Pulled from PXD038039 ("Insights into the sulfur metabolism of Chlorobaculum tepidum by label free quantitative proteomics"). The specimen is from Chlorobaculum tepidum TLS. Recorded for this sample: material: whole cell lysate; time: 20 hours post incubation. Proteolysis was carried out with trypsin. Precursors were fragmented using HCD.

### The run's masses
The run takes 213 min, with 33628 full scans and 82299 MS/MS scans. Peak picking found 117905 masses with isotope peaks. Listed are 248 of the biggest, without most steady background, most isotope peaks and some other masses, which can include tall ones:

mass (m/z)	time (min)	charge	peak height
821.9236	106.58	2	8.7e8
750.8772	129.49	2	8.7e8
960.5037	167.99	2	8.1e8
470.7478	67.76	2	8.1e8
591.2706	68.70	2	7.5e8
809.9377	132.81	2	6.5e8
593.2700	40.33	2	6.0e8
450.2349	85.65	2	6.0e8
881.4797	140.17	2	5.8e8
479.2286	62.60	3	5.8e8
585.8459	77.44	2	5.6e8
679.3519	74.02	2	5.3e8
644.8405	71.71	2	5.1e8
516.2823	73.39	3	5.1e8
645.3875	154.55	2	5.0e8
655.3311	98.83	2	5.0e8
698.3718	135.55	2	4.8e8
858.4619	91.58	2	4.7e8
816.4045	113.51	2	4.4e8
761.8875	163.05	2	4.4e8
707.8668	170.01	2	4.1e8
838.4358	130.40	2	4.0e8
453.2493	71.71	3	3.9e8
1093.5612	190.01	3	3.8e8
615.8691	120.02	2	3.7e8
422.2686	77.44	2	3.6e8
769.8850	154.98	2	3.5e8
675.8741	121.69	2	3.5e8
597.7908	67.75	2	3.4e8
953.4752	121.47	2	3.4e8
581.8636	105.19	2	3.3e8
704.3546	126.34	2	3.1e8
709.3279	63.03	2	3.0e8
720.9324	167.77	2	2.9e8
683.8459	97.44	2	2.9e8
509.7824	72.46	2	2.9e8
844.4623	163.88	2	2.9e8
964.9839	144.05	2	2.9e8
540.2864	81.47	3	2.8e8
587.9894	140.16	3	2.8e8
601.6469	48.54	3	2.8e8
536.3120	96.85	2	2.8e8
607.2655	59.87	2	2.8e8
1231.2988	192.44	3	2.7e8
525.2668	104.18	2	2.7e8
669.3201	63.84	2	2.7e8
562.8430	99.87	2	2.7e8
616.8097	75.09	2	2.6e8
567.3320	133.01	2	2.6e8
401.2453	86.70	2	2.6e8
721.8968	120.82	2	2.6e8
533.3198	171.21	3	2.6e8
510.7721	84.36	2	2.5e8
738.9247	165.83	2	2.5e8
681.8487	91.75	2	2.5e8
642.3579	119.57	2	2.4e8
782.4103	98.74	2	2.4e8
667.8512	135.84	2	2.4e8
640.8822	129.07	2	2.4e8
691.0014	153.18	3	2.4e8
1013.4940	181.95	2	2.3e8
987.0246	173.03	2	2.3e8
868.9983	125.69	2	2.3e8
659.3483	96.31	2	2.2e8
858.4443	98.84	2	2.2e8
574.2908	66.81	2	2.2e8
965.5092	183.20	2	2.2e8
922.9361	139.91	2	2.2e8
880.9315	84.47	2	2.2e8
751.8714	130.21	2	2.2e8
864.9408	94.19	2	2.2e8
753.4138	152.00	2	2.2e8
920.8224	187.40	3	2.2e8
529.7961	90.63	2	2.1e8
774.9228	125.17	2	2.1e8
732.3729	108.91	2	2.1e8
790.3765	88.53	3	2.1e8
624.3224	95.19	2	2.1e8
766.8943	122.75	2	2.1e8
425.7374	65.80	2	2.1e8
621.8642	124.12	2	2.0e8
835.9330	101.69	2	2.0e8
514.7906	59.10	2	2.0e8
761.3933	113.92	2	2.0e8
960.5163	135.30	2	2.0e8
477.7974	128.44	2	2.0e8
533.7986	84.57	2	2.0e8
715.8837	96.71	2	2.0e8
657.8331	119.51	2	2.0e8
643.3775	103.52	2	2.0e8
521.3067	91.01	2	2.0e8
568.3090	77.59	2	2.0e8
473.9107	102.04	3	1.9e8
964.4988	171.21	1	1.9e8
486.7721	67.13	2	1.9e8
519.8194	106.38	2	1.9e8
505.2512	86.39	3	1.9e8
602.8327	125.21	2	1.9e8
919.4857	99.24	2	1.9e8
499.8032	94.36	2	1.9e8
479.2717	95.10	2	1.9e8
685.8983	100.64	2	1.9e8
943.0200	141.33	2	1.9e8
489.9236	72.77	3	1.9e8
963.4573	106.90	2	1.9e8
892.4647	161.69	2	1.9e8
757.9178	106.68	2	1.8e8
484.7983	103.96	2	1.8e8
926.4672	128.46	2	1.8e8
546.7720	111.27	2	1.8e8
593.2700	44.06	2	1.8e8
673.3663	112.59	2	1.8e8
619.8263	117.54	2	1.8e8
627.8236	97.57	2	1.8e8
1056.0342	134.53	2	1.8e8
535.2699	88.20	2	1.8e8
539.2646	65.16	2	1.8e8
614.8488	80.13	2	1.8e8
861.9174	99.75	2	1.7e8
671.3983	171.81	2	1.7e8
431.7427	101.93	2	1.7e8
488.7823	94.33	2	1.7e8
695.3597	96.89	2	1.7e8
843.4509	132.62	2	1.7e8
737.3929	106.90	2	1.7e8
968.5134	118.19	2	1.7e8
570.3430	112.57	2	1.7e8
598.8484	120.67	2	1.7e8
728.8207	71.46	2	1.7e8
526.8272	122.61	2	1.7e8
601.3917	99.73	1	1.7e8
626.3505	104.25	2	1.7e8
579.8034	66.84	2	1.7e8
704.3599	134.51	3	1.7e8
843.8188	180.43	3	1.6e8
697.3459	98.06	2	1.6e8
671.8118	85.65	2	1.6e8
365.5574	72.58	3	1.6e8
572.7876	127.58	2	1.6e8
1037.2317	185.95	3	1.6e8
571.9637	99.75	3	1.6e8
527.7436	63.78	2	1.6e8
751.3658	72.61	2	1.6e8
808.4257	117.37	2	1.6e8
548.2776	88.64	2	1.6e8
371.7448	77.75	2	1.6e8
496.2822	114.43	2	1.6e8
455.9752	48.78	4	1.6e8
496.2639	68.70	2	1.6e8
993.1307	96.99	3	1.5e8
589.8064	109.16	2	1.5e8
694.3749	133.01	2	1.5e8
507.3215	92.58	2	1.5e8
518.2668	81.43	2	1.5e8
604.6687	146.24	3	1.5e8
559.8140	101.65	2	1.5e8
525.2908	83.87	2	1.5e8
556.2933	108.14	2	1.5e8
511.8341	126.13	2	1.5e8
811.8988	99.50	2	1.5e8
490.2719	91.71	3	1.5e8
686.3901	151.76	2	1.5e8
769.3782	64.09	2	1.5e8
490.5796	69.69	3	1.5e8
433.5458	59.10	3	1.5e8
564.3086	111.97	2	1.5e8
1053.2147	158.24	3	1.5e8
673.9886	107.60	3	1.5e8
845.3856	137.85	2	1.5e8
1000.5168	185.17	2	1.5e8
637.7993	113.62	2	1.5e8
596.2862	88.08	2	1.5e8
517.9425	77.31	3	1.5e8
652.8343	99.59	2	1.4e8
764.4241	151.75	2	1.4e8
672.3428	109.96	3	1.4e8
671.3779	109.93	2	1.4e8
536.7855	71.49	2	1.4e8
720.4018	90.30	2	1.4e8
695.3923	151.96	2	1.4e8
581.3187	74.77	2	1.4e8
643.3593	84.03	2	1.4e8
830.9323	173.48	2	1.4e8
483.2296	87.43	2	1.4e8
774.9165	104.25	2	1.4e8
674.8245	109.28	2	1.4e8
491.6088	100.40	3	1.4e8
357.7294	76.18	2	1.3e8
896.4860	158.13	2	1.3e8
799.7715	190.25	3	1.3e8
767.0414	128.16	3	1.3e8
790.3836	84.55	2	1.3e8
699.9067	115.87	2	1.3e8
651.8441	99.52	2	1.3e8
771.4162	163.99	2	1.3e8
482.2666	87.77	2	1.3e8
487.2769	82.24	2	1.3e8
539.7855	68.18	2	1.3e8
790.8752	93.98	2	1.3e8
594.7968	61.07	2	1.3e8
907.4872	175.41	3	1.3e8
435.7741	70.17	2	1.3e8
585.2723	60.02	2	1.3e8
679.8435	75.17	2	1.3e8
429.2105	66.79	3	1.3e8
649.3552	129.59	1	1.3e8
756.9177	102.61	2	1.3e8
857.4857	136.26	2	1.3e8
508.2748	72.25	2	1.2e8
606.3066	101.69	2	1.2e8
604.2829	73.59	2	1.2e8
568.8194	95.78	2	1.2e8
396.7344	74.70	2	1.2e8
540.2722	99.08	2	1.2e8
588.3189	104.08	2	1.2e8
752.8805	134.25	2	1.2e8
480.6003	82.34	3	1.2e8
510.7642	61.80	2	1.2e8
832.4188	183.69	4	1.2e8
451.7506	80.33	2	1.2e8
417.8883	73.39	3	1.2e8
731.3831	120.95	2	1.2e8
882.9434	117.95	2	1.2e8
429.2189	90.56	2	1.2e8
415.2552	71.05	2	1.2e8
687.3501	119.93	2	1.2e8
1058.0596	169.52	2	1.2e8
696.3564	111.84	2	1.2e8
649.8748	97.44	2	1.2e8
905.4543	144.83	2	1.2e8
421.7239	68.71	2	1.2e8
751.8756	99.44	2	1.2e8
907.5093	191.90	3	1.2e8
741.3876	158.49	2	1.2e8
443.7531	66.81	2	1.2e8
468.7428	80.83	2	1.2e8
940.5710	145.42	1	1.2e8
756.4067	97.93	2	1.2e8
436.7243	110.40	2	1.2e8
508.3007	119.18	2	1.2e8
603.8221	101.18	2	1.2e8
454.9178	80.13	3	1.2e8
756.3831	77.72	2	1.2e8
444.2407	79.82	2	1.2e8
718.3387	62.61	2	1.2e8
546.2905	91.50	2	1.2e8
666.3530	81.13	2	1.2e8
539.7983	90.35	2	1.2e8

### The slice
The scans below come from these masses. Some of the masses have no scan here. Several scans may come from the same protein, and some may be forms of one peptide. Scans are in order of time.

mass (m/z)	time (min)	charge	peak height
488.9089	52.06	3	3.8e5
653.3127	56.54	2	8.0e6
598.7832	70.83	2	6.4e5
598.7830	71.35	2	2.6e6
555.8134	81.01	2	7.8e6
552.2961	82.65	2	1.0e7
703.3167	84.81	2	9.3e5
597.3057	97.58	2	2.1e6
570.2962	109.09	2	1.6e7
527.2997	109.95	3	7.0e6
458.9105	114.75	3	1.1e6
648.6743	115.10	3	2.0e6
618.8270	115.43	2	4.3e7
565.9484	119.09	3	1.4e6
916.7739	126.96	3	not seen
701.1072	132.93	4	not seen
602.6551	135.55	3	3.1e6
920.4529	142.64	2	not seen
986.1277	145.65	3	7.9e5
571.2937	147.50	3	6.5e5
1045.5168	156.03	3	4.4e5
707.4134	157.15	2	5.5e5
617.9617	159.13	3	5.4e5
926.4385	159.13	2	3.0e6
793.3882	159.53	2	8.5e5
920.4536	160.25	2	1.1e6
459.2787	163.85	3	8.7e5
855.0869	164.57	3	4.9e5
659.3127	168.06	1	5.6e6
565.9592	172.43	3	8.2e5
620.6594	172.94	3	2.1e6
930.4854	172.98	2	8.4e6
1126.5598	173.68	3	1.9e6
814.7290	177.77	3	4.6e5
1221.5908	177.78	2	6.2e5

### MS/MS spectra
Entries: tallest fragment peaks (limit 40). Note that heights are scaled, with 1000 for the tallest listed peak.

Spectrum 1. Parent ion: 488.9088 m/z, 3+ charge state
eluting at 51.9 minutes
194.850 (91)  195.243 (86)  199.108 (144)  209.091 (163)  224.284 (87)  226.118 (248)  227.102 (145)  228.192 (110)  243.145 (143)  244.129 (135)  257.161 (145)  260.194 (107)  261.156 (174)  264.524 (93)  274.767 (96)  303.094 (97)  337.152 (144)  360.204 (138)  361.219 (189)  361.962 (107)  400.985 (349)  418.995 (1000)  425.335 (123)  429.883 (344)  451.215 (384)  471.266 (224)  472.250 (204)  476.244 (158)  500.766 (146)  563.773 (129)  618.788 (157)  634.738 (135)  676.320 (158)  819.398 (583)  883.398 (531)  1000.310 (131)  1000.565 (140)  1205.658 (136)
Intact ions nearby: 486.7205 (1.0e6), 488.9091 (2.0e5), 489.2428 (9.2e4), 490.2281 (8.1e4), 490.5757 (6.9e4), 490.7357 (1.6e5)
Suggested sequence: LPENKPYM[+15.9949]DSVR (90%)
Protein: Apolipoprotein N-acyltransferase (lnt, Q8KCC4)
Fragment matches: y2-NH3 at 257.161, y3 at 361.219, y11+++ at 451.215, y4 at 476.244, y10-H2O++ at 618.788, y11++ at 676.320, y7-CH4SO at 819.398, y7 at 883.398

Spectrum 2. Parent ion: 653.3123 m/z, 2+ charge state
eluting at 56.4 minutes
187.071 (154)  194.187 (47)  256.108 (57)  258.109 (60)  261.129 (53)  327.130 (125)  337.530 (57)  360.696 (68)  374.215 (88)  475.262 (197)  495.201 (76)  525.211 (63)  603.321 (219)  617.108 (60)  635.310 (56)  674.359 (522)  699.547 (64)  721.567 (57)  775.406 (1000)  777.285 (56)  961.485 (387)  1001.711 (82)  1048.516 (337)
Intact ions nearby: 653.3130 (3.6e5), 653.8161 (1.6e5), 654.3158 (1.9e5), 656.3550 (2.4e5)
Suggested sequence: EGASWTAQTAGAR (99%)
Protein: Fibrobacter succinogenes major paralogous domain-containing protein (CT0060, Q8KGA8)
Fragment matches: b2 at 187.071, b3 at 258.109, b4-H2O at 327.130, y4 at 374.215, y5 at 475.262, y6 at 603.321, y7 at 674.359, y8 at 775.406, y9 at 961.485, y10 at 1048.516

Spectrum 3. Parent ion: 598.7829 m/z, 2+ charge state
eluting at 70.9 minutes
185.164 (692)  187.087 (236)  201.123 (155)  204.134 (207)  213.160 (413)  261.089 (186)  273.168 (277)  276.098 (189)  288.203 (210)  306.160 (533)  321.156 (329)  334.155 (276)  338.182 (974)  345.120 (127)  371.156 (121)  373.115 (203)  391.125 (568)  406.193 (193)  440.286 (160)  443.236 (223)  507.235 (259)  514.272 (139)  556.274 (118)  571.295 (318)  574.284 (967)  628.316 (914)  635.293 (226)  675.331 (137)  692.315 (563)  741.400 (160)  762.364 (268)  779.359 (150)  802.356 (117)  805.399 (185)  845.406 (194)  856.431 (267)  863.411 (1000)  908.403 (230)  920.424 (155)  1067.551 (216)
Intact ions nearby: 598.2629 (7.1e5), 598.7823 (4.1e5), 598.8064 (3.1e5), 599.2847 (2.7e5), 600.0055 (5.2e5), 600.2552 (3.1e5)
Suggested sequence: FWTSTPASN[+0.9840]GK (98%)
Protein: Fibrobacter succinogenes major paralogous domain-containing protein (CT0060, Q8KGA8)
Fragment matches: y2 at 204.134, a2 at 306.160, b2 at 334.155, PASN[+0.9840] internal at 371.156, y4 at 406.193, y6-H2O at 556.274, y6 at 574.284, y7 at 675.331, y8 at 762.364, y9-H2O at 845.406, y9 at 863.411

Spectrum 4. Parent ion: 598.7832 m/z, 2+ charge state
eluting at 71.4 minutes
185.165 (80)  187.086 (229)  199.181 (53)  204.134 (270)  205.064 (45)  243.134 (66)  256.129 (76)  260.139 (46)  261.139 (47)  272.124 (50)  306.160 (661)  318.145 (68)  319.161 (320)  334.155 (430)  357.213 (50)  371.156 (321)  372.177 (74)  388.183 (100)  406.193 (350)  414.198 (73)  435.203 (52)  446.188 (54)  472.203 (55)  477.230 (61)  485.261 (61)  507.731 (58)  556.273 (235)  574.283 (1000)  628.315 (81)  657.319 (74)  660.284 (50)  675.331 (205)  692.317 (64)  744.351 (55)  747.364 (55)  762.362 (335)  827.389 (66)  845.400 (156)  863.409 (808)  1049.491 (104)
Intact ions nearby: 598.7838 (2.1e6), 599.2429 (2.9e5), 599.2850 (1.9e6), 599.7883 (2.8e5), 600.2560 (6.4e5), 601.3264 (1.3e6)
Same precursor as scan 3. Shared peaks include scan 3's b2, y2, y4, y6, y7, y8 and y9.
Suggested sequence: FWTSTPASN[+0.9840]GK (99%)
Protein: Fibrobacter succinogenes major paralogous domain-containing protein (CT0060, Q8KGA8)
Fragment matches: y2 at 204.134, PAS internal at 256.129, a2 at 306.160, y3 at 319.161, b2 at 334.155, PASN[+0.9840] internal at 371.156, y4-H2O at 388.183, y4 at 406.193, b3 at 435.203, y5 at 477.230, y6-H2O at 556.273, y6 at 574.283, y7-H2O at 657.319, y7 at 675.331, y8-H2O at 744.351, y8 at 762.362, y9-H2O at 845.400, y9 at 863.409, y10 at 1049.491

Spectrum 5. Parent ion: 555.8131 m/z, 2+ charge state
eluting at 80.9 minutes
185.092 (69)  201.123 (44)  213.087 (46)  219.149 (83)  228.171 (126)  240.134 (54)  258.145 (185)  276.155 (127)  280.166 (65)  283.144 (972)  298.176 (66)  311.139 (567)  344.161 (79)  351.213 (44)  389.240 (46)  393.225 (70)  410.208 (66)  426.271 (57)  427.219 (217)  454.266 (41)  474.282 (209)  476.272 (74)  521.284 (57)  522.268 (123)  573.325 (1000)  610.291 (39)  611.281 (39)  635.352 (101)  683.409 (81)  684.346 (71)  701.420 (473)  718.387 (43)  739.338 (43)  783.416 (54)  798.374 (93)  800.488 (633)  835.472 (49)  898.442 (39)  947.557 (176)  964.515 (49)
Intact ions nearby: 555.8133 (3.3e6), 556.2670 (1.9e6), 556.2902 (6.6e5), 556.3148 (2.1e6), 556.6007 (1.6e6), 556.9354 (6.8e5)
Suggested sequence: VGLGIESPNPK (60%)
Protein: BchE/P-methylase family (CT1697, Q8KBT5), if the peptide is right
Fragment matches: b10 at 964.515

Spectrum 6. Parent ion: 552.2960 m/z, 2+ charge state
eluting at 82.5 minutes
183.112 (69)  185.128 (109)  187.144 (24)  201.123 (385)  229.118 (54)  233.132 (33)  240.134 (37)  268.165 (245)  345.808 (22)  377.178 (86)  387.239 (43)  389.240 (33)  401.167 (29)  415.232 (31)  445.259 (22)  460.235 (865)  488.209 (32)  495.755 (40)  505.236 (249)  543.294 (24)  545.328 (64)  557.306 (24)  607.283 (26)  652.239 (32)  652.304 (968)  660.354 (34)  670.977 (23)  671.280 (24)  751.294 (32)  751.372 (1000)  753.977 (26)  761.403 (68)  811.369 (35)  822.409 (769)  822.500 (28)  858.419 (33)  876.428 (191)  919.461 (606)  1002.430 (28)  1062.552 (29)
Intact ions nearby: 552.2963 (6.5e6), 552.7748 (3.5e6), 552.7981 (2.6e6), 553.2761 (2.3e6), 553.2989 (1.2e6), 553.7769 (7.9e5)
Suggested sequence: LAPAVFQSDR (99%)
Protein: Hydrolase, isochorismatase family (CT1677, Q8KBV5)
Fragment matches: b2 at 185.128, APA internal at 240.134, PAV internal at 268.165, y3 at 377.178, PAVF internal at 415.232, y8++ at 460.235, y4-NH3 at 488.209, y9++ at 495.755, y4 at 505.236, prec-H2O++ at 543.294, y5 at 652.304, y6 at 751.372, y7 at 822.409, y8 at 919.461
Another precursor seems to contribute: DLDTDGVEIK, 2+, precursor 552.77. Ions: b2 at 229.118, y3 at 389.240, y5 at 545.328, y6 at 660.354, y7 at 761.403, y8 at 876.428

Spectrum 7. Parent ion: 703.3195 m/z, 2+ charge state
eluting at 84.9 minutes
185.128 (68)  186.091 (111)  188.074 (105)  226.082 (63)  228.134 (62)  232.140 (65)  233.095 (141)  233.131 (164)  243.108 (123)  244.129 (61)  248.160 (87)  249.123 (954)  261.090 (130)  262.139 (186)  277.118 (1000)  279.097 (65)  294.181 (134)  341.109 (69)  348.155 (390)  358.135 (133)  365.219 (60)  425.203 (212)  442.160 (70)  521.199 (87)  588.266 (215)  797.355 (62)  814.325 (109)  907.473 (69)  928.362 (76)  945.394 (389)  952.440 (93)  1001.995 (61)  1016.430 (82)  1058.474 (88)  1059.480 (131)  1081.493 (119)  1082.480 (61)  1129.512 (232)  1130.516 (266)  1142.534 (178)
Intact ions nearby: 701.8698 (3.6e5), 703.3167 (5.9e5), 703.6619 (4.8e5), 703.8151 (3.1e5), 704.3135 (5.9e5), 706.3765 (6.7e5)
Suggested sequence: FEALNQDYYDK (99%)
Protein: ABC transporter, ATP-binding protein (CT1501, Q8KCC2)
Fragment matches: AL internal at 185.128, LN internal at 228.134, NQ internal at 243.108, y2-H2O at 244.129, a2 at 249.123, y2 at 262.139, b2 at 277.118, DY internal at 279.097, b3 at 348.155, NQD internal at 358.135, y3 at 425.203, DYY internal at 442.160, NQDY internal at 521.199, y4 at 588.266, y6-NH3 at 814.325, y7-NH3 at 928.362, y7 at 945.394, y8 at 1058.474, y9 at 1129.512, y9 13C at 1130.516

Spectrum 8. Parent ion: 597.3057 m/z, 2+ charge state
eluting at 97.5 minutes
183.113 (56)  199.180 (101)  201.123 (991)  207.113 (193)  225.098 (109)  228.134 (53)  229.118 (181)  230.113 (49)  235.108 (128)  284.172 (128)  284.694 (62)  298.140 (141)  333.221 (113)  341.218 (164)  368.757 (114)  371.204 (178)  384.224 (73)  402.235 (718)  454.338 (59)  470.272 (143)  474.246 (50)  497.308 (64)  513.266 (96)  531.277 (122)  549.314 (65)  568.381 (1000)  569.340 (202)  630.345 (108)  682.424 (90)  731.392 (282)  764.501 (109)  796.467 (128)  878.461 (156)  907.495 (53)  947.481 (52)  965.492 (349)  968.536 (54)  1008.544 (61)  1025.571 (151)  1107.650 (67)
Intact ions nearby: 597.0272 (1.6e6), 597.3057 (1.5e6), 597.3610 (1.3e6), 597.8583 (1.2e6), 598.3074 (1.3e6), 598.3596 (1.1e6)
Suggested sequence: DISFTVEPGTK (99%)
Protein: ABC transporter, ATP-binding protein (CT1501, Q8KCC2)
Fragment matches: a2 at 201.123, SF-CO internal at 207.113, b2 at 229.118, SF internal at 235.108, b3-H2O at 298.140, y4-H2O at 384.224, y4 at 402.235, y9-H2O++ at 474.246, y5-H2O at 513.266, y5 at 531.277, y6 at 630.345, y7 at 731.392, y8 at 878.461, y9-H2O at 947.481, y9 at 965.492

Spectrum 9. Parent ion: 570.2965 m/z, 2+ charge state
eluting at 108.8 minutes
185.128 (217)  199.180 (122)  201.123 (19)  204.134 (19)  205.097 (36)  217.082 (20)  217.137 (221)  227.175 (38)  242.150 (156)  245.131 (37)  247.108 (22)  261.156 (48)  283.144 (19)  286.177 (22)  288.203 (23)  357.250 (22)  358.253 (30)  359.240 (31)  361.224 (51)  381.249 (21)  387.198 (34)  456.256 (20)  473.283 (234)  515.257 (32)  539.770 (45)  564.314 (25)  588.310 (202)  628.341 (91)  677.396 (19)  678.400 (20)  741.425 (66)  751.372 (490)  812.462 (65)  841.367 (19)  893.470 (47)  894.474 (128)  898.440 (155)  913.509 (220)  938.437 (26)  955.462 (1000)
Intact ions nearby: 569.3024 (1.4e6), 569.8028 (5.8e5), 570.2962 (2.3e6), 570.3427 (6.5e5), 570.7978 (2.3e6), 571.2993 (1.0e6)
Suggested sequence: ALGFYDNALR (99%)
Protein: Fibrobacter succinogenes major paralogous domain-containing protein (CT0060, Q8KGA8)
Fragment matches: b2 at 185.128, GF internal at 205.097, b3 at 242.150, y2 at 288.203, y3 at 359.240, y4-NH3 at 456.256, y4 at 473.283, y5 at 588.310, y6 at 751.372, y7 at 898.440, y8-NH3 at 938.437, y8 at 955.462
Another precursor seems to contribute: LITAIIQPDR, 2+, precursor 570.34. Ions: b2 at 227.175, y3 at 387.198, y4 at 515.257, y5 at 628.341, y6 at 741.425, y7 at 812.462, y8 at 913.509

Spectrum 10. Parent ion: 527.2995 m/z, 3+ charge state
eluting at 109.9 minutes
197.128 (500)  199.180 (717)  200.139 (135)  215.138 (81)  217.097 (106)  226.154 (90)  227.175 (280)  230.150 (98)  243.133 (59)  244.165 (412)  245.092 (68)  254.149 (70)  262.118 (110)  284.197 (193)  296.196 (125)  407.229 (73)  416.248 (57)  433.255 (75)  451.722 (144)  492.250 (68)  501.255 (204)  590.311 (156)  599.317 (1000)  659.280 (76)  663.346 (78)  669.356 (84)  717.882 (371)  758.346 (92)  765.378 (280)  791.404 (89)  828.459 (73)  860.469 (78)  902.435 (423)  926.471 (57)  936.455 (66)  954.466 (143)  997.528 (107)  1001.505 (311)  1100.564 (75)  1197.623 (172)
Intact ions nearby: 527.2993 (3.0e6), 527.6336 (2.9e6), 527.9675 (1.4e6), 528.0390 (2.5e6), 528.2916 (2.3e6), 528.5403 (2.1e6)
Suggested sequence: LLGVPVVHTEQYPK (99%)
Protein: Hydrolase, isochorismatase family (CT1677, Q8KBV5)
Fragment matches: VP internal at 197.128, a2 at 199.180, y2-H2O at 226.154, b2 at 227.175, y2 at 244.165, GVP internal at 254.149, b3 at 284.197, VPV internal at 296.196, y3 at 407.229, PVVH internal at 433.255, y7++ at 451.722, y8-H2O++ at 492.250, y8++ at 501.255, y10-H2O++ at 590.311, y10++ at 599.317, PVVHTE internal at 663.346, y6 at 765.378, y7 at 902.435, y8 at 1001.505, y9 at 1100.564, y10 at 1197.623

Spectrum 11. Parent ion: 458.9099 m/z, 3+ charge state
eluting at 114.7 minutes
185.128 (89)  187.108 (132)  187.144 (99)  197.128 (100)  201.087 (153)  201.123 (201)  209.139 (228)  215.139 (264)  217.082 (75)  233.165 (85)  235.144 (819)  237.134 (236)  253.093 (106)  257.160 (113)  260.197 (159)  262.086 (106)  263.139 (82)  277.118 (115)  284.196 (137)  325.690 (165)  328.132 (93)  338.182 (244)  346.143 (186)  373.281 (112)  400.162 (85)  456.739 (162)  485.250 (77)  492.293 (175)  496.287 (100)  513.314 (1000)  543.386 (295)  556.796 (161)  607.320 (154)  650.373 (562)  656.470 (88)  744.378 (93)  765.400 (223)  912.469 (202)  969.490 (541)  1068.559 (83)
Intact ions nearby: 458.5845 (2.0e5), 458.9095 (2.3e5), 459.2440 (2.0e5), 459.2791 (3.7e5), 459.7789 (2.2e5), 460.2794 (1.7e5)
Suggested sequence: YVSLFDHPLQR (99%)
Protein: DNA polymerase III, epsilon subunit (dnaQ, Q8KDK8)
Fragment matches: VS internal at 187.108, SL internal at 201.123, a2 at 235.144, DH internal at 253.093, y4++ at 257.160, b2 at 263.139, y5++ at 325.690, FDH internal at 400.162, y7++ at 456.739, y4-NH3 at 496.287, y4 at 513.314, y9++ at 556.796, y5 at 650.373, y6 at 765.400, y7 at 912.469
Another precursor seems to contribute: LAEITVHVPQHDFVAR, 4+, precursor 458.75. Ions: b2 at 185.128, y4 at 492.293, y5 at 607.320, y6 at 744.378, y8 at 969.490, y9 at 1068.559

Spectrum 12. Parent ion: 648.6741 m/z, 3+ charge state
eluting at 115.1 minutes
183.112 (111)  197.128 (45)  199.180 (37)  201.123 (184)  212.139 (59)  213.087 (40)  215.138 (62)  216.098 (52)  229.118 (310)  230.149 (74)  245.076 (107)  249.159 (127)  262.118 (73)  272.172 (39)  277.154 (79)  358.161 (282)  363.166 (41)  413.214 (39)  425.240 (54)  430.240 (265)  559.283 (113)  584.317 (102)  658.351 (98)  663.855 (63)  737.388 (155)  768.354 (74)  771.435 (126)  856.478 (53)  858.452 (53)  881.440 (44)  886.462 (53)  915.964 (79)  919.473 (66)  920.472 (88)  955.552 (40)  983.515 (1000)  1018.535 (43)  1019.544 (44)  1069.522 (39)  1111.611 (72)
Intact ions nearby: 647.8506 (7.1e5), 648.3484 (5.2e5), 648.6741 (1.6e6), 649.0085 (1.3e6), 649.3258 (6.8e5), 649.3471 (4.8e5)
Suggested sequence: LDEIFNTKPDIVEPASR (99%)
Protein: ABC transporter, ATP-binding protein (CT1501, Q8KCC2)
Fragment matches: a2 at 201.123, TK-H2O internal at 212.139, PD internal at 213.087, NT internal at 216.098, b2 at 229.118, TK internal at 230.149, DE internal at 245.076, FN internal at 262.118, b3 at 358.161, FNT internal at 363.166, y4-NH3 at 413.214, PDIV internal at 425.240, y4 at 430.240, y5 at 559.283, y6 at 658.351, y12++ at 663.855, y13++ at 737.388, y7 at 771.435, y15++ at 858.452, y8 at 886.462, y16++ at 915.964, y9 at 983.515, y10 at 1111.611

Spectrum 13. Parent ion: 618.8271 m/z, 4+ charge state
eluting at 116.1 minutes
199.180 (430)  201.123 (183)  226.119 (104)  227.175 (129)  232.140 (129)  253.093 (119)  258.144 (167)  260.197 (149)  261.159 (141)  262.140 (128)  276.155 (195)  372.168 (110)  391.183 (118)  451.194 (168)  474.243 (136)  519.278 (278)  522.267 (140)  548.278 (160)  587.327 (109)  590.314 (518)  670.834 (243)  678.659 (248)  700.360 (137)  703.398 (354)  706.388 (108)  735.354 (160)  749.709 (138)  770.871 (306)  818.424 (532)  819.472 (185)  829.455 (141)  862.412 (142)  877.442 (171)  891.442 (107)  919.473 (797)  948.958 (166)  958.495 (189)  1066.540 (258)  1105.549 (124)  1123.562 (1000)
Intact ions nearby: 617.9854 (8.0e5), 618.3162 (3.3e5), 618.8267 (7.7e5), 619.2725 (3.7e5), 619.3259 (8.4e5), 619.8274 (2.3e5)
Suggested sequence: IIVLHDGAIAESGTHEELLQNGR (99%)
Protein: ABC transporter, ATP-binding protein (CT1501, Q8KCC2)
Fragment matches: a2 at 199.180, b2 at 227.175, y2 at 232.140, HD internal at 253.093, y4 at 474.243, y9++ at 548.278, y5 at 587.327, y12++ at 670.834, y19+++ at 678.659, y13++ at 735.354, y14++ at 770.871, b8 at 819.472, y7 at 829.455, y17++ at 891.442, y18++ at 948.958, y8 at 958.495, y21++ at 1123.562
Another precursor seems to contribute: IGFTDIAGTVDK, 2+, precursor 618.83. Ions: y2 at 262.140, y5 at 519.278, y6 at 590.314, y7 at 703.398, y8 at 818.424, y9 at 919.473, y10 at 1066.540

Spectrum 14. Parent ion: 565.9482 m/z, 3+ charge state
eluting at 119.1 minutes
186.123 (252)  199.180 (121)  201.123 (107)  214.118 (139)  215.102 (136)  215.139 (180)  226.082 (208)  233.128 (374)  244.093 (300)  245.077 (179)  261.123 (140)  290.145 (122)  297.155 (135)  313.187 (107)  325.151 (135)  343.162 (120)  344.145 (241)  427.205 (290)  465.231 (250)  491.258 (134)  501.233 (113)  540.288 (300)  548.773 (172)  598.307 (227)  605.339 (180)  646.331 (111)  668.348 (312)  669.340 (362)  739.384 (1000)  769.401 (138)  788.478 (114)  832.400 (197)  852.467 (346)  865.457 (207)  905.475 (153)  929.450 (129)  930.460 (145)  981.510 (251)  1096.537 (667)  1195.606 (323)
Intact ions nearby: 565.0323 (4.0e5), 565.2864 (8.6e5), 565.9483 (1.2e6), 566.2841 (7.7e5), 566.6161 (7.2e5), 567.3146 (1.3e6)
Suggested sequence: SAENVVDEIAQLHDR (99%)
Protein: BchE/P-methylase family (CT1697, Q8KBT5)
Fragment matches: NV-CO internal at 186.123, NV internal at 214.118, VD internal at 215.102, EN-H2O internal at 226.082, EN internal at 244.093, DE internal at 245.077, y2 at 290.145, NVV internal at 313.187, ENV-H2O internal at 325.151, ENV internal at 343.162, VDE internal at 344.145, y3 at 427.205, y8++ at 491.258, b5 at 501.233, y4 at 540.288, y9++ at 548.773, y10++ at 598.307, y5 at 668.348, y6 at 739.384, y7 at 852.467, y8 at 981.510, y9 at 1096.537, y10 at 1195.606

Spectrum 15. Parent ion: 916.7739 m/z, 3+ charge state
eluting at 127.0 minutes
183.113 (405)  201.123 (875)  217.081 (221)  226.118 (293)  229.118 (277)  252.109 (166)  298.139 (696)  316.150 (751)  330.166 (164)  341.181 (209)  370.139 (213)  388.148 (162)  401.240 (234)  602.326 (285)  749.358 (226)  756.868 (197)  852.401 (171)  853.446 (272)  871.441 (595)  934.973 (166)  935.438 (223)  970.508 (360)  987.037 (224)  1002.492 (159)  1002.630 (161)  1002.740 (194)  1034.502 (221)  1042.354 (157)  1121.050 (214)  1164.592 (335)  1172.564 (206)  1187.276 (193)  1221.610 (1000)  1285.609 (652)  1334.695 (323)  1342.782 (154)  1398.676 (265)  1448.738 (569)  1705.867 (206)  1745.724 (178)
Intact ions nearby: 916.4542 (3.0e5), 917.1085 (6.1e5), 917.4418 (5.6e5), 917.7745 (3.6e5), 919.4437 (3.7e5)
Suggested sequence: VTDIDGNTYGTVNIGGHVWM[+15.9949]AENLR (90%)
Protein: Fibrobacter succinogenes major paralogous domain-containing protein (CT0060, Q8KGA8)
Fragment matches: b2-H2O at 183.113, b2 at 201.123, GGH internal at 252.109, b3-H2O at 298.139, b3 at 316.150, TDI internal at 330.166, DGNT internal at 388.148, y5 at 602.326, y6 at 749.358, y13++ at 756.868, y7-CH4SO at 871.441, y7 at 935.438, y8-CH4SO at 970.508, y8 at 1034.502, y10-CH4SO at 1164.592, y11-CH4SO at 1221.610, y11 at 1285.609, y12-CH4SO at 1334.695, y12 at 1398.676, y13-CH4SO at 1448.738, y16-CH4SO at 1705.867

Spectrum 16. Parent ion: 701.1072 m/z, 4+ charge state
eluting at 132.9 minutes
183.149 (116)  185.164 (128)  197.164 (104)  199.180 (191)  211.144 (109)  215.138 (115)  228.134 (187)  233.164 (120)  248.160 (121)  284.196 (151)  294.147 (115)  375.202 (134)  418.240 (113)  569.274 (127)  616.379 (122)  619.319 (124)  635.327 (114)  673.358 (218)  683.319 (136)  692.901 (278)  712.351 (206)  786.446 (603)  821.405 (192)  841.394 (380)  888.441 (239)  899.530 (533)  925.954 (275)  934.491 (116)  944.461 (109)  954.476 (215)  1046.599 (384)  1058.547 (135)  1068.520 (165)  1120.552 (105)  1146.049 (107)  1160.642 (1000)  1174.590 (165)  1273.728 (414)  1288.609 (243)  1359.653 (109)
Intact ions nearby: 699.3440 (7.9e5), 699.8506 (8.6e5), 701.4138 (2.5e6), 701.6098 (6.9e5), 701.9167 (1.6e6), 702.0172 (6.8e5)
Suggested sequence: VALVQPDIDPHEKWDGLGPEETLSR (90%)
Protein: Apolipoprotein N-acyltransferase (lnt, Q8KCC4)
Fragment matches: b3 at 284.196, y8 at 888.441, y16++ at 925.954, b9-NH3 at 934.491, y10 at 1058.547, y20++ at 1146.049, y12 at 1359.653
Another precursor seems to contribute: AVNAAHAWLADANLNGAFM[+15.9949]K, 3+, precursor 701.01. Ions: y2 at 294.147, y5 at 569.274, b7 at 635.327, y6 at 683.319, b8 at 821.405, b11 at 1120.552

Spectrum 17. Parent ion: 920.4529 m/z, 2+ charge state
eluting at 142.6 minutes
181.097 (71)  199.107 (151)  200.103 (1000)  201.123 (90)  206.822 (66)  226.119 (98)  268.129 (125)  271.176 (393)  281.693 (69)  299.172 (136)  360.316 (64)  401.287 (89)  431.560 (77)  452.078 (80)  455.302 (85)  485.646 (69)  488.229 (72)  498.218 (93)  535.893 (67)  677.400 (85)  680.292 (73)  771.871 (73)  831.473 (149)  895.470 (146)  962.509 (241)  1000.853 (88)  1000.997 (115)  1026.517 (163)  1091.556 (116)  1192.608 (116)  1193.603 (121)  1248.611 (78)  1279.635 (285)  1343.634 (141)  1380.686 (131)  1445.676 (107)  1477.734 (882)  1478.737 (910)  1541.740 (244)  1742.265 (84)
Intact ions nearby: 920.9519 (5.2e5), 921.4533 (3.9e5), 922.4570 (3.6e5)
Suggested sequence: AGAVPTSTEMAM[+15.9949]FELLR (90%)
Protein: Hydrolase, isochorismatase family (CT1677, Q8KBV5)
Fragment matches: b3 at 200.103, y2-NH3 at 271.176, b4 at 299.172, y3 at 401.287, y5 at 677.400, y7-CH4SO at 831.473, y7 at 895.470, y8-CH4SO at 962.509, y8 at 1026.517, y9-CH4SO at 1091.556, y10-CH4SO at 1192.608, y10-CH4SO 13C at 1193.603, y11-CH4SO at 1279.635, y11 at 1343.634, y12-CH4SO at 1380.686, y13-CH4SO at 1477.734, y13-CH4SO 13C at 1478.737, y13 at 1541.740

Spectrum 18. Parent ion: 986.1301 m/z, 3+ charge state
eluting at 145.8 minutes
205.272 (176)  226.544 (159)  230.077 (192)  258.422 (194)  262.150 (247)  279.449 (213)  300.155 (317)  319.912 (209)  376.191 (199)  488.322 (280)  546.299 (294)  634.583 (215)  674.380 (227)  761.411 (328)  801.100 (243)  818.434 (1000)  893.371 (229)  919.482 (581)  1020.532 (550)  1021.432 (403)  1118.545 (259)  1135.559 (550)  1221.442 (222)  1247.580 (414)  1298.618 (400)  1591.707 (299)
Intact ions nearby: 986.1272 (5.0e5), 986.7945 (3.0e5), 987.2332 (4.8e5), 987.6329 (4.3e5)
Suggested sequence: NDYYSHLQTLSTSFYDTTGSGELISR at M+1 (90%)
Protein: ABC transporter, ATP-binding protein (CT1501, Q8KCC2)
Fragment matches: b2 at 230.077, y2 at 262.150, GEL internal at 300.155, y4 at 488.322, y6 at 674.380, y7 at 761.411, y8 at 818.434, b7 at 893.371, y9 at 919.482, y10 at 1020.532, b8 at 1021.432, y11 at 1135.559, y12 at 1298.618

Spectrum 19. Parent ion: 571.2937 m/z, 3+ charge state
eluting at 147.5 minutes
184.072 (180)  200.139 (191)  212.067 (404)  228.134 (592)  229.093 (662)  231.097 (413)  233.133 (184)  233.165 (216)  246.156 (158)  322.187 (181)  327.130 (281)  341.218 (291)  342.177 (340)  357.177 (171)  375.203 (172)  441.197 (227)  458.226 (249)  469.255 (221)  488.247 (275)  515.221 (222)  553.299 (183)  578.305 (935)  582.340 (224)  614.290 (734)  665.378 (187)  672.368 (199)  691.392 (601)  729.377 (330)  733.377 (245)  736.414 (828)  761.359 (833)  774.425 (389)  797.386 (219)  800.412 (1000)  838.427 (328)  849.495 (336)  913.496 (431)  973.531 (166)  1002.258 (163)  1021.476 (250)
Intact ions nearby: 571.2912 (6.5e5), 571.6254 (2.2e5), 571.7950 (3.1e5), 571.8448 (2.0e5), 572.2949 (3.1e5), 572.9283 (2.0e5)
Suggested sequence: RDADGVFLM[+15.9949]LGQFAR (99%)
Protein: Fibrobacter succinogenes major paralogous domain-containing protein (CT0060, Q8KGA8)
Fragment matches: y2 at 246.156, b5 at 515.221, y5 at 578.305, b6 at 614.290, y6 at 691.392, b7 at 761.359, y7-CH4SO at 774.425, y7 at 838.427, b9 at 1021.476
Another precursor seems to contribute: NNIAM[+15.9949]LFFR, 2+, precursor 571.29. Ions: b2 at 229.093, y2 at 322.187, b3 at 342.177, y3 at 469.255, y4 at 582.340, y5 at 729.377, y6 at 800.412, y7 at 913.496

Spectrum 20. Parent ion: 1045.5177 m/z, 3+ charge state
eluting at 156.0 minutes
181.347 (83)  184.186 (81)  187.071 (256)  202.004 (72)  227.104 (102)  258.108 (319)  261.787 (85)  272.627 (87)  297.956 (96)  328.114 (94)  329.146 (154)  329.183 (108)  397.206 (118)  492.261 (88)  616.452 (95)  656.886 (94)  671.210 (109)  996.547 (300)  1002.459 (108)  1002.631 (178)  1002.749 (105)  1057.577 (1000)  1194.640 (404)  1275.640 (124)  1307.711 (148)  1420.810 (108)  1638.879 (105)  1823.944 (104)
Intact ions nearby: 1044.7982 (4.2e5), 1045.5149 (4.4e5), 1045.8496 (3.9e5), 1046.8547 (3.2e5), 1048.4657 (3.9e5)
Suggested sequence: GEAVAASGAEYAAYNASMLLHPAGGPVQIYR (90%)
Protein: Apolipoprotein N-acyltransferase (lnt, Q8KCC4)
Fragment matches: b2 at 187.071, b3 at 258.108, VAAS internal at 329.183, y10 at 1057.577, y11 at 1194.640, y12 at 1307.711, y13 at 1420.810, y15 at 1638.879, y17 at 1823.944

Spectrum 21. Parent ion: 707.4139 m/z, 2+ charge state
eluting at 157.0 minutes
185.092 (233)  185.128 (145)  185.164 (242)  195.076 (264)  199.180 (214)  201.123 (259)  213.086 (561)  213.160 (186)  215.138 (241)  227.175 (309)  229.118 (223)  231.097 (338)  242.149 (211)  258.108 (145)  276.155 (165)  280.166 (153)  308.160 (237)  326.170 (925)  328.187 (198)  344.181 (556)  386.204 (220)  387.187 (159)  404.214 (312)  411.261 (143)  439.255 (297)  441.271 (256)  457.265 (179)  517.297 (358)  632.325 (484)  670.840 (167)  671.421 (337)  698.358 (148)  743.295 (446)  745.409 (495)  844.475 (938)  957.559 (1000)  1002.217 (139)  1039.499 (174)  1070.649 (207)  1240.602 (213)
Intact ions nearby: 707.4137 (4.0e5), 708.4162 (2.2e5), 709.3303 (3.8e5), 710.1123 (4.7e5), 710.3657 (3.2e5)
Suggested sequence: ETLLLVIDIQEK (99%)
Protein: Hydrolase, isochorismatase family (CT1677, Q8KBV5)
Fragment matches: LV-CO internal at 185.164, LL-CO internal at 199.180, ID-CO internal at 201.123, b2-H2O at 213.086, LV internal at 213.160, TL internal at 215.138, LL internal at 227.175, ID internal at 229.118, b2 at 231.097, IQ internal at 242.149, QE internal at 258.108, y2 at 276.155, b3-H2O at 326.170, VID internal at 328.187, b3 at 344.181, y3-H2O at 386.204, y3-NH3 at 387.187, y3 at 404.214, b4-H2O at 439.255, LVID internal at 441.271, b4 at 457.265, y4 at 517.297, y5 at 632.325, y6 at 745.409, y7 at 844.475, y8 at 957.559, y9 at 1070.649

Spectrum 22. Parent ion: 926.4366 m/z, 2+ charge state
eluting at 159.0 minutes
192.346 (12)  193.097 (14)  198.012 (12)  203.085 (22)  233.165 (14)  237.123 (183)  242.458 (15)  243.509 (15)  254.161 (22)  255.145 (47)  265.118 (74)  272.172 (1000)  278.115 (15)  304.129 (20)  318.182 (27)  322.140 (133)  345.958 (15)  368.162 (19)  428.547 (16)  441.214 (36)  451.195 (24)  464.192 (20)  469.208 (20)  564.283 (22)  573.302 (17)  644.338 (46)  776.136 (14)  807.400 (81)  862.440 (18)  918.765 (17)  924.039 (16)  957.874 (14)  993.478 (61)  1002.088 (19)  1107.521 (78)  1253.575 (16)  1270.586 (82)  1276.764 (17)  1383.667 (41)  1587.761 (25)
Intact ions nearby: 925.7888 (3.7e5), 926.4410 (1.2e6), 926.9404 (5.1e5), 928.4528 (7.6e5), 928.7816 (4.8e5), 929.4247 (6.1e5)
Suggested sequence: TYGFLYNWYAVSDPR (99%)
Protein: Fibrobacter succinogenes major paralogous domain-containing protein (CT0060, Q8KGA8)
Fragment matches: a2 at 237.123, y2-H2O at 254.161, y2-NH3 at 255.145, b2 at 265.118, y2 at 272.172, YN internal at 278.115, b3-H2O at 304.129, GFL internal at 318.182, b3 at 322.140, YGF internal at 368.162, a4 at 441.214, b4-H2O at 451.195, YNW internal at 464.192, b4 at 469.208, b5-H2O at 564.283, y5 at 573.302, y6 at 644.338, y7 at 807.400, y8 at 993.478, y9 at 1107.521, y10 at 1270.586, y11 at 1383.667, y13 at 1587.761

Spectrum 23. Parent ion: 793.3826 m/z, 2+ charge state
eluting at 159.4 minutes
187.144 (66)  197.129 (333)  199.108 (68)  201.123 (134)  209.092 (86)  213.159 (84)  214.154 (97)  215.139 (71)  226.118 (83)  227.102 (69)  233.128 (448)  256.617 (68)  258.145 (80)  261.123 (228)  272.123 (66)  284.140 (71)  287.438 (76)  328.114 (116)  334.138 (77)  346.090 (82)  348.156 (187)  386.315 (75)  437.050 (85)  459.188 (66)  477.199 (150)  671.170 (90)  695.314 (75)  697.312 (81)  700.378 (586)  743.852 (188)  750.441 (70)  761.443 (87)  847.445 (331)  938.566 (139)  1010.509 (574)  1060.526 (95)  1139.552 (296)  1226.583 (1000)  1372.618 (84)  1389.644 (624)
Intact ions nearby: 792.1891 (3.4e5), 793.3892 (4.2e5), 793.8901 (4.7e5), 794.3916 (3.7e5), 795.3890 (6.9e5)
Suggested sequence: VPYSEYFPWLER (90%)
Protein: Apolipoprotein N-acyltransferase (lnt, Q8KCC4)
Fragment matches: b2 at 197.129, PY-CO internal at 233.128, PY internal at 261.123, PW internal at 284.140, PYS internal at 348.156, PYSE internal at 477.199, y5 at 700.378, y11++ at 743.852, y6 at 847.445, y7 at 1010.509, y8 at 1139.552, y9 at 1226.583, y10-NH3 at 1372.618, y10 at 1389.644

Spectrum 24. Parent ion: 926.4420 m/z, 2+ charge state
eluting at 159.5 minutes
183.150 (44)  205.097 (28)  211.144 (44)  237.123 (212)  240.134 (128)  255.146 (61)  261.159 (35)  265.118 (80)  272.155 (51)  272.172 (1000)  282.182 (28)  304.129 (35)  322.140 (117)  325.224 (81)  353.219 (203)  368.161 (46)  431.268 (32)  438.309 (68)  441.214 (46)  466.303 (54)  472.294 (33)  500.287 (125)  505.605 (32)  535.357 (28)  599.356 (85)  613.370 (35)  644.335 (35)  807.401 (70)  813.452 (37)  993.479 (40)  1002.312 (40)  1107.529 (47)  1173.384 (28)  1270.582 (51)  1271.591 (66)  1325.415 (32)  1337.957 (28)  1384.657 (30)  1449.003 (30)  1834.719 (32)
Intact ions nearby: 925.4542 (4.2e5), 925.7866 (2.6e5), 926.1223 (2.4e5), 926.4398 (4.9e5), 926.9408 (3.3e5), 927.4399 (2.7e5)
The same precursor as scan 22. The peaks in common include scan 22's b2, b3, y2, y6, y7, y8, y9 and y10.
Suggested sequence: TYGFLYNWYAVSDPR (99%)
Protein: Fibrobacter succinogenes major paralogous domain-containing protein (CT0060, Q8KGA8)
Fragment matches: GF internal at 205.097, a2 at 237.123, y2-NH3 at 255.146, FL internal at 261.159, b2 at 265.118, y2 at 272.172, b3-H2O at 304.129, b3 at 322.140, YGF internal at 368.161, y6 at 644.335, y7 at 807.401, y8 at 993.479, y9 at 1107.529, y10 at 1270.582, y10 13C at 1271.591

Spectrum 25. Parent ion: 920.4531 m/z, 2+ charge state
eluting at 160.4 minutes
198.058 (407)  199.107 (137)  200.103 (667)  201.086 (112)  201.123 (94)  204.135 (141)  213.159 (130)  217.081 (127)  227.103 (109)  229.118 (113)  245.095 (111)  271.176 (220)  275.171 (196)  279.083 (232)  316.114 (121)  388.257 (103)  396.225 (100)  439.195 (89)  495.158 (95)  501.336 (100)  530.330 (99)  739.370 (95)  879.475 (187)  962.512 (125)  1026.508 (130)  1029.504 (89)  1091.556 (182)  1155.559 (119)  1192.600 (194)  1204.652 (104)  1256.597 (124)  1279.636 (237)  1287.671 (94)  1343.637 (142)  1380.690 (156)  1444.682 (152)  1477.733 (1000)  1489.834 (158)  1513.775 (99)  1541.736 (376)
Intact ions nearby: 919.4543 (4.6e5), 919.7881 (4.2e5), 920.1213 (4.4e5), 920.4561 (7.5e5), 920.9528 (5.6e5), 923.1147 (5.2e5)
The same precursor as scan 17, but 18 min later. A modification may sit on another residue here, which would move the fragments between the two sites. Recurring here: scan 17's b3, y8, y11 and y13.
Suggested sequence: AGAVPTSTEM[+15.9949]AMFELLR (95%)
Protein: Hydrolase, isochorismatase family (CT1677, Q8KBV5)
Fragment matches: b3 at 200.103, y2-NH3 at 271.176, b5 at 396.225, y4 at 530.330, y7 at 879.475, y8-CH4SO at 962.512, y8 at 1026.508, y9-CH4SO at 1091.556, y9 at 1155.559, y10-CH4SO at 1192.600, y10 at 1256.597, y11-CH4SO at 1279.636, y11 at 1343.637, y12-CH4SO at 1380.690, y12 at 1444.682, y13-CH4SO at 1477.733, y13 at 1541.736
Another precursor seems to contribute: M[+15.9949]MSEVIDAEVM[+15.9949]PGIQGGPLMHIIAGK, 3+, precursor 919.45. Ions: y2 at 204.135, y3 at 275.171, b2 at 279.083, y4 at 388.257, b4 at 495.158, y5 at 501.336

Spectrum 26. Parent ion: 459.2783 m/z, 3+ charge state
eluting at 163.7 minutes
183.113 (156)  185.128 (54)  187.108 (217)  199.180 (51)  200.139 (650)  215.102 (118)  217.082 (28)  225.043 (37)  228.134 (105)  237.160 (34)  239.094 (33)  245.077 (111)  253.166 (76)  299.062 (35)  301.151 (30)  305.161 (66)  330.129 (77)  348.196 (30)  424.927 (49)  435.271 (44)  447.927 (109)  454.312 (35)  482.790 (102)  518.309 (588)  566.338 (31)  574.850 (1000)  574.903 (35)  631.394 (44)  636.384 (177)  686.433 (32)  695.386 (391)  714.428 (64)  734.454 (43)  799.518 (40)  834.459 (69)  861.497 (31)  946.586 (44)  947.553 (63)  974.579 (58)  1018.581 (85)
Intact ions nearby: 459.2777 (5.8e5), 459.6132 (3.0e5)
Suggested sequence: NLLALRPYLFR (99%)
Protein: ABC transporter, ATP-binding protein (CT1501, Q8KCC2)
Fragment matches: LA internal at 185.128, a2 at 200.139, b2 at 228.134, y2-NH3 at 305.161, y5++ at 348.196, y3 at 435.271, LALR internal at 454.312, y7++ at 482.790, y8++ at 518.309, y9-NH3++ at 566.338, y9++ at 574.850, y10++ at 631.394, y5 at 695.386, y6-NH3 at 834.459, y7-NH3 at 947.553, y8-NH3 at 1018.581

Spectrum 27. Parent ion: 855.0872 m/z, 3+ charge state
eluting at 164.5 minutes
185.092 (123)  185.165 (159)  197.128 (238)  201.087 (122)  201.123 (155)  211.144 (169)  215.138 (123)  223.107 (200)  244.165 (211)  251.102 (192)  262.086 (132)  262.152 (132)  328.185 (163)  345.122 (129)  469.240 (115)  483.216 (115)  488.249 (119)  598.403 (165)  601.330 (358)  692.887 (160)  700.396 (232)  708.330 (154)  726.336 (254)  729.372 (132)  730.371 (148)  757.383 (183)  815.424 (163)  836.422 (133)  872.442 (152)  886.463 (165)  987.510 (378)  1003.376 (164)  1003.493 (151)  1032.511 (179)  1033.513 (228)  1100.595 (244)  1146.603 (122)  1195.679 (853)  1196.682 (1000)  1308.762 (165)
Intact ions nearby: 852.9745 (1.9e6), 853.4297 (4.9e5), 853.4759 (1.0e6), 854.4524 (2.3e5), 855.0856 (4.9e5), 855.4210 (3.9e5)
Suggested sequence: SYAETPWWQQSVLTADVPLESR (90%)
Protein: Apolipoprotein N-acyltransferase (lnt, Q8KCC4)
Fragment matches: a2 at 223.107, b2 at 251.102, y2 at 262.152, y5 at 601.330, y6 at 700.396, PWWQQ internal at 726.336, y7 at 815.424, y8 at 886.463, y9 at 987.510, y10 at 1100.595
Another precursor seems to contribute: GGM[+15.9949]TVSLSGVEAFLPGSQIDVKPVR, 3+, precursor 854.12. Ions: b3 at 262.086, y5 at 598.403, y11 at 1195.679, y12 at 1308.762

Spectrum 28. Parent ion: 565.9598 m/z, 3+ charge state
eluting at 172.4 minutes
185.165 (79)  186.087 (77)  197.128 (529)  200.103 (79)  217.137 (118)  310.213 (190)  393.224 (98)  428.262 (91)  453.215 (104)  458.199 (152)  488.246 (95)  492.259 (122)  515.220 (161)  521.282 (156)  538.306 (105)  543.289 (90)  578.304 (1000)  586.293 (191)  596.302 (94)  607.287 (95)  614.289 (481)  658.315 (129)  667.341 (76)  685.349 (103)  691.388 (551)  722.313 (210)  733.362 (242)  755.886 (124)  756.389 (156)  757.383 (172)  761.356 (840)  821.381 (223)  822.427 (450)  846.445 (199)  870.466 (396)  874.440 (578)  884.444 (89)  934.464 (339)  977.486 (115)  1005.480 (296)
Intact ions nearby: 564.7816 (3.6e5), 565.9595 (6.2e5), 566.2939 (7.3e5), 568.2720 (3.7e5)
Against scan 19, this peptide measures about 16.00 Da lighter. Shared peaks include scan 19's b5, b6, b7, y5 and y6. Moved by the same mass: that scan's b9 to 1005.480, y7 to 822.427.
Suggested sequence: RDADGVFLMLGQFAR (99%)
Protein: Fibrobacter succinogenes major paralogous domain-containing protein (CT0060, Q8KGA8)
Fragment matches: GQ internal at 186.087, y3 at 393.224, b4 at 458.199, b5 at 515.220, y4 at 521.282, y5 at 578.304, a6 at 586.293, b6 at 614.289, y6 at 691.388, a7 at 733.362, b7 at 761.356, y7 at 822.427, a8 at 846.445, b8 at 874.440, a9 at 977.486, b9 at 1005.480

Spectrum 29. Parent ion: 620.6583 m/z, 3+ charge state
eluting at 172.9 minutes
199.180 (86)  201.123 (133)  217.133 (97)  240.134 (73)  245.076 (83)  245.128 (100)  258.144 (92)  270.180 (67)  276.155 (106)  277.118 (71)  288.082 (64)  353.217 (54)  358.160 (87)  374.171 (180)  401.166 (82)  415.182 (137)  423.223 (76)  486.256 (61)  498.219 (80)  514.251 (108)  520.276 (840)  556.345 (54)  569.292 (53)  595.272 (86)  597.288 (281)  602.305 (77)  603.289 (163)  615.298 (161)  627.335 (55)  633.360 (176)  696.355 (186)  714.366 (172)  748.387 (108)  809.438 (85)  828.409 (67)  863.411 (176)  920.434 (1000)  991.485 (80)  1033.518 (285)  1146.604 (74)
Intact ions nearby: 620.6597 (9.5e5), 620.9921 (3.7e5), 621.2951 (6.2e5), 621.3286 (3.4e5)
Suggested sequence: TVDELGVLIGDDLPFEK (99%)
Protein: Hydrolase, isochorismatase family (CT1677, Q8KBV5)
Fragment matches: b2 at 201.123, PF-CO internal at 217.133, DE internal at 245.076, PF internal at 245.128, y2-H2O at 258.144, LGV internal at 270.180, y2 at 276.155, FE internal at 277.118, GDD internal at 288.082, DEL internal at 358.160, PFE internal at 374.171, IGDD internal at 401.166, DELG internal at 415.182, y3 at 423.223, y4 at 520.276, b6-H2O at 597.288, b6 at 615.298, y5 at 633.360, b7-H2O at 696.355, b7 at 714.366, y6 at 748.387, b8-H2O at 809.438, y7 at 863.411, y8 at 920.434, y9 at 1033.518, y10 at 1146.604

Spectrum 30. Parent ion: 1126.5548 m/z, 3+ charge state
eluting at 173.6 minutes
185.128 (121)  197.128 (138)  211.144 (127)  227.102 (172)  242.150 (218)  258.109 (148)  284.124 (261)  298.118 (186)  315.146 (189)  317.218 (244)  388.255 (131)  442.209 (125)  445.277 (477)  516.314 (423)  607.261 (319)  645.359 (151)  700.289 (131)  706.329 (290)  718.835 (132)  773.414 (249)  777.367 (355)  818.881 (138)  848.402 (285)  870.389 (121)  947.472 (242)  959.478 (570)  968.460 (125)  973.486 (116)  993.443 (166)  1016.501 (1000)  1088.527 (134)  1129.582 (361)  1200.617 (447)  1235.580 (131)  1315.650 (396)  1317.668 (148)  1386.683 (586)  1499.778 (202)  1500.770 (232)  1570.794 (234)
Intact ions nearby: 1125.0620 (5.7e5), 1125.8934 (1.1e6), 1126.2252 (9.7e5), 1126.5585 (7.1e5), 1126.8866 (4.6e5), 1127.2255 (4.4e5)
Suggested sequence: GLAPEGWHVATDKEWQALADALGGEQEAGAGLK at M+2 (95%)
Protein: Fibrobacter succinogenes major paralogous domain-containing protein (CT0060, Q8KGA8)
Fragment matches: LA internal at 185.128, PE internal at 227.102, b3 at 242.150, EQ internal at 258.109, PEG internal at 284.124, WQ internal at 315.146, y3 at 317.218, y4 at 388.255, y5 at 445.277, y6 at 516.314, PEGWH internal at 607.261, y7 at 645.359, PEGWHV internal at 706.329, y8 at 773.414, b8 at 848.402, b9 at 947.472, y10 at 959.478, y11 at 1016.501, b20++ at 1088.527, y12 at 1129.582, y13 at 1200.617, y14 at 1315.650, y15 at 1386.683, y16 at 1499.778, y16 13C at 1500.770, y17 at 1570.794

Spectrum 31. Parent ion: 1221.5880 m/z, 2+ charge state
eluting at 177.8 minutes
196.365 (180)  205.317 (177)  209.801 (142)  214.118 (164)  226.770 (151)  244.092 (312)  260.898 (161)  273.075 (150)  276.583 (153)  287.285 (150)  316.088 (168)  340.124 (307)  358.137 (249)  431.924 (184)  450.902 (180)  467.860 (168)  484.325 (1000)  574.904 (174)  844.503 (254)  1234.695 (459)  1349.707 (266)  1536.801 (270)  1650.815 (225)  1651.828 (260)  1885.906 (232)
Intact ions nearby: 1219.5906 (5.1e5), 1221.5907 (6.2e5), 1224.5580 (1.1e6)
Suggested sequence: ENNVTSFDWDLYNNFVPVIR (90%)
Protein: BchE/P-methylase family (CT1697, Q8KBT5)
Fragment matches: NV internal at 214.118, b2 at 244.092, b3-H2O at 340.124, b3 at 358.137, y4 at 484.325, y7 at 844.503, y10 at 1234.695, y11 at 1349.707, y13 at 1650.815, y13 13C at 1651.828

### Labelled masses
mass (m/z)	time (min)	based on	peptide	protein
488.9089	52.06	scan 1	LPENKPYM[+15.9949]DSVR	lnt
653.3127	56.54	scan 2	EGASWTAQTAGAR	Fibrobacter succinogenes major paralogous domain-containing protein (Q8KGA8)
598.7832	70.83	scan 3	FWTSTPASN[+0.9840]GK	Fibrobacter succinogenes major paralogous domain-containing protein (Q8KGA8)
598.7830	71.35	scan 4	FWTSTPASN[+0.9840]GK	Fibrobacter succinogenes major paralogous domain-containing protein (Q8KGA8)
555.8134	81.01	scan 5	VGLGIESPNPK (uncertain)	BchE/P-methylase family (Q8KBT5), if the peptide is right
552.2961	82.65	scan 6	LAPAVFQSDR	Hydrolase, isochorismatase family (Q8KBV5)
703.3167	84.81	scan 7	FEALNQDYYDK	ABC transporter, ATP-binding protein (Q8KCC2)
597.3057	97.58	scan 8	DISFTVEPGTK	ABC transporter, ATP-binding protein (Q8KCC2)
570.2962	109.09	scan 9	ALGFYDNALR	Fibrobacter succinogenes major paralogous domain-containing protein (Q8KGA8)
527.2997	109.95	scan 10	LLGVPVVHTEQYPK	Hydrolase, isochorismatase family (Q8KBV5)
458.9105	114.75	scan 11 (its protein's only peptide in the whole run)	YVSLFDHPLQR	dnaQ (rests on one peptide)
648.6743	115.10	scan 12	LDEIFNTKPDIVEPASR	ABC transporter, ATP-binding protein (Q8KCC2)
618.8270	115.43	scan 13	IIVLHDGAIAESGTHEELLQNGR	ABC transporter, ATP-binding protein (Q8KCC2)
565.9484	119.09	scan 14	SAENVVDEIAQLHDR	BchE/P-methylase family (Q8KBT5)
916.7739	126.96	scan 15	VTDIDGNTYGTVNIGGHVWM[+15.9949]AENLR	Fibrobacter succinogenes major paralogous domain-containing protein (Q8KGA8)
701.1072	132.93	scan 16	VALVQPDIDPHEKWDGLGPEETLSR	lnt
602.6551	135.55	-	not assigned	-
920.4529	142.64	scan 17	AGAVPTSTEMAM[+15.9949]FELLR	Hydrolase, isochorismatase family (Q8KBV5)
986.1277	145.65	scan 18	NDYYSHLQTLSTSFYDTTGSGELISR at M+1	ABC transporter, ATP-binding protein (Q8KCC2)
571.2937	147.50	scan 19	RDADGVFLM[+15.9949]LGQFAR	Fibrobacter succinogenes major paralogous domain-containing protein (Q8KGA8)
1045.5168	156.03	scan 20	GEAVAASGAEYAAYNASMLLHPAGGPVQIYR	lnt
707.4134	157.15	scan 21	ETLLLVIDIQEK	Hydrolase, isochorismatase family (Q8KBV5)
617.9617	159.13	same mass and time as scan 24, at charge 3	TYGFLYNWYAVSDPR	Fibrobacter succinogenes major paralogous domain-containing protein (Q8KGA8)
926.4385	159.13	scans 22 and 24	TYGFLYNWYAVSDPR	Fibrobacter succinogenes major paralogous domain-containing protein (Q8KGA8)
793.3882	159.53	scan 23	VPYSEYFPWLER	lnt
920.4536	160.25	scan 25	AGAVPTSTEM[+15.9949]AMFELLR	Hydrolase, isochorismatase family (Q8KBV5)
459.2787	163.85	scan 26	NLLALRPYLFR	ABC transporter, ATP-binding protein (Q8KCC2)
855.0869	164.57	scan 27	SYAETPWWQQSVLTADVPLESR	lnt
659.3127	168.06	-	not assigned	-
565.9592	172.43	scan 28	RDADGVFLMLGQFAR	Fibrobacter succinogenes major paralogous domain-containing protein (Q8KGA8)
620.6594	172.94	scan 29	TVDELGVLIGDDLPFEK	Hydrolase, isochorismatase family (Q8KBV5)
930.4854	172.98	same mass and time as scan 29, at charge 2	TVDELGVLIGDDLPFEK	Hydrolase, isochorismatase family (Q8KBV5)
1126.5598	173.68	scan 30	GLAPEGWHVATDKEWQALADALGGEQEAGAGLK at M+2	Fibrobacter succinogenes major paralogous domain-containing protein (Q8KGA8)
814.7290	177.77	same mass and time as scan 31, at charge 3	ENNVTSFDWDLYNNFVPVIR	BchE/P-methylase family (Q8KBT5)
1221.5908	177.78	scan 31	ENNVTSFDWDLYNNFVPVIR	BchE/P-methylase family (Q8KBT5)

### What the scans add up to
- Scans 1, 16, 20, 23 and 27: 5 peptides of Apolipoprotein N-acyltransferase (lnt, Q8KCC4). These scans cover residues 229-253, 283-294, 321-351, 362-373 and 481-502 of its 533 residues.
- Scans 2, 3, 4, 9, 15, 19, 22, 24, 28 and 30: 7 peptides of Fibrobacter succinogenes major paralogous domain-containing protein (CT0060, Q8KGA8). These scans cover residues 34-58, 73-85, 97-144, 170-195 and 200-209 of its 226 residues.
- Scans 6, 10, 17, 21, 25 and 29: 5 peptides of Hydrolase, isochorismatase family (CT1677, Q8KBV5). These scans cover residues 6-27, 41-54, 59-75 and 148-164 of its 181 residues.
- Scans 7, 8, 12, 13, 18 and 26: 6 peptides of ABC transporter, ATP-binding protein (CT1501, Q8KCC2). These scans cover residues 3-13, 93-118, 221-231, 309-325, 358-368 and 543-565 of its 584 residues.
- Scans 14 and 31: 2 peptides of BchE/P-methylase family (CT1697, Q8KBT5). These scans cover residues 217-231 and 384-403 of its 602 residues. Scan 5 may belong here too.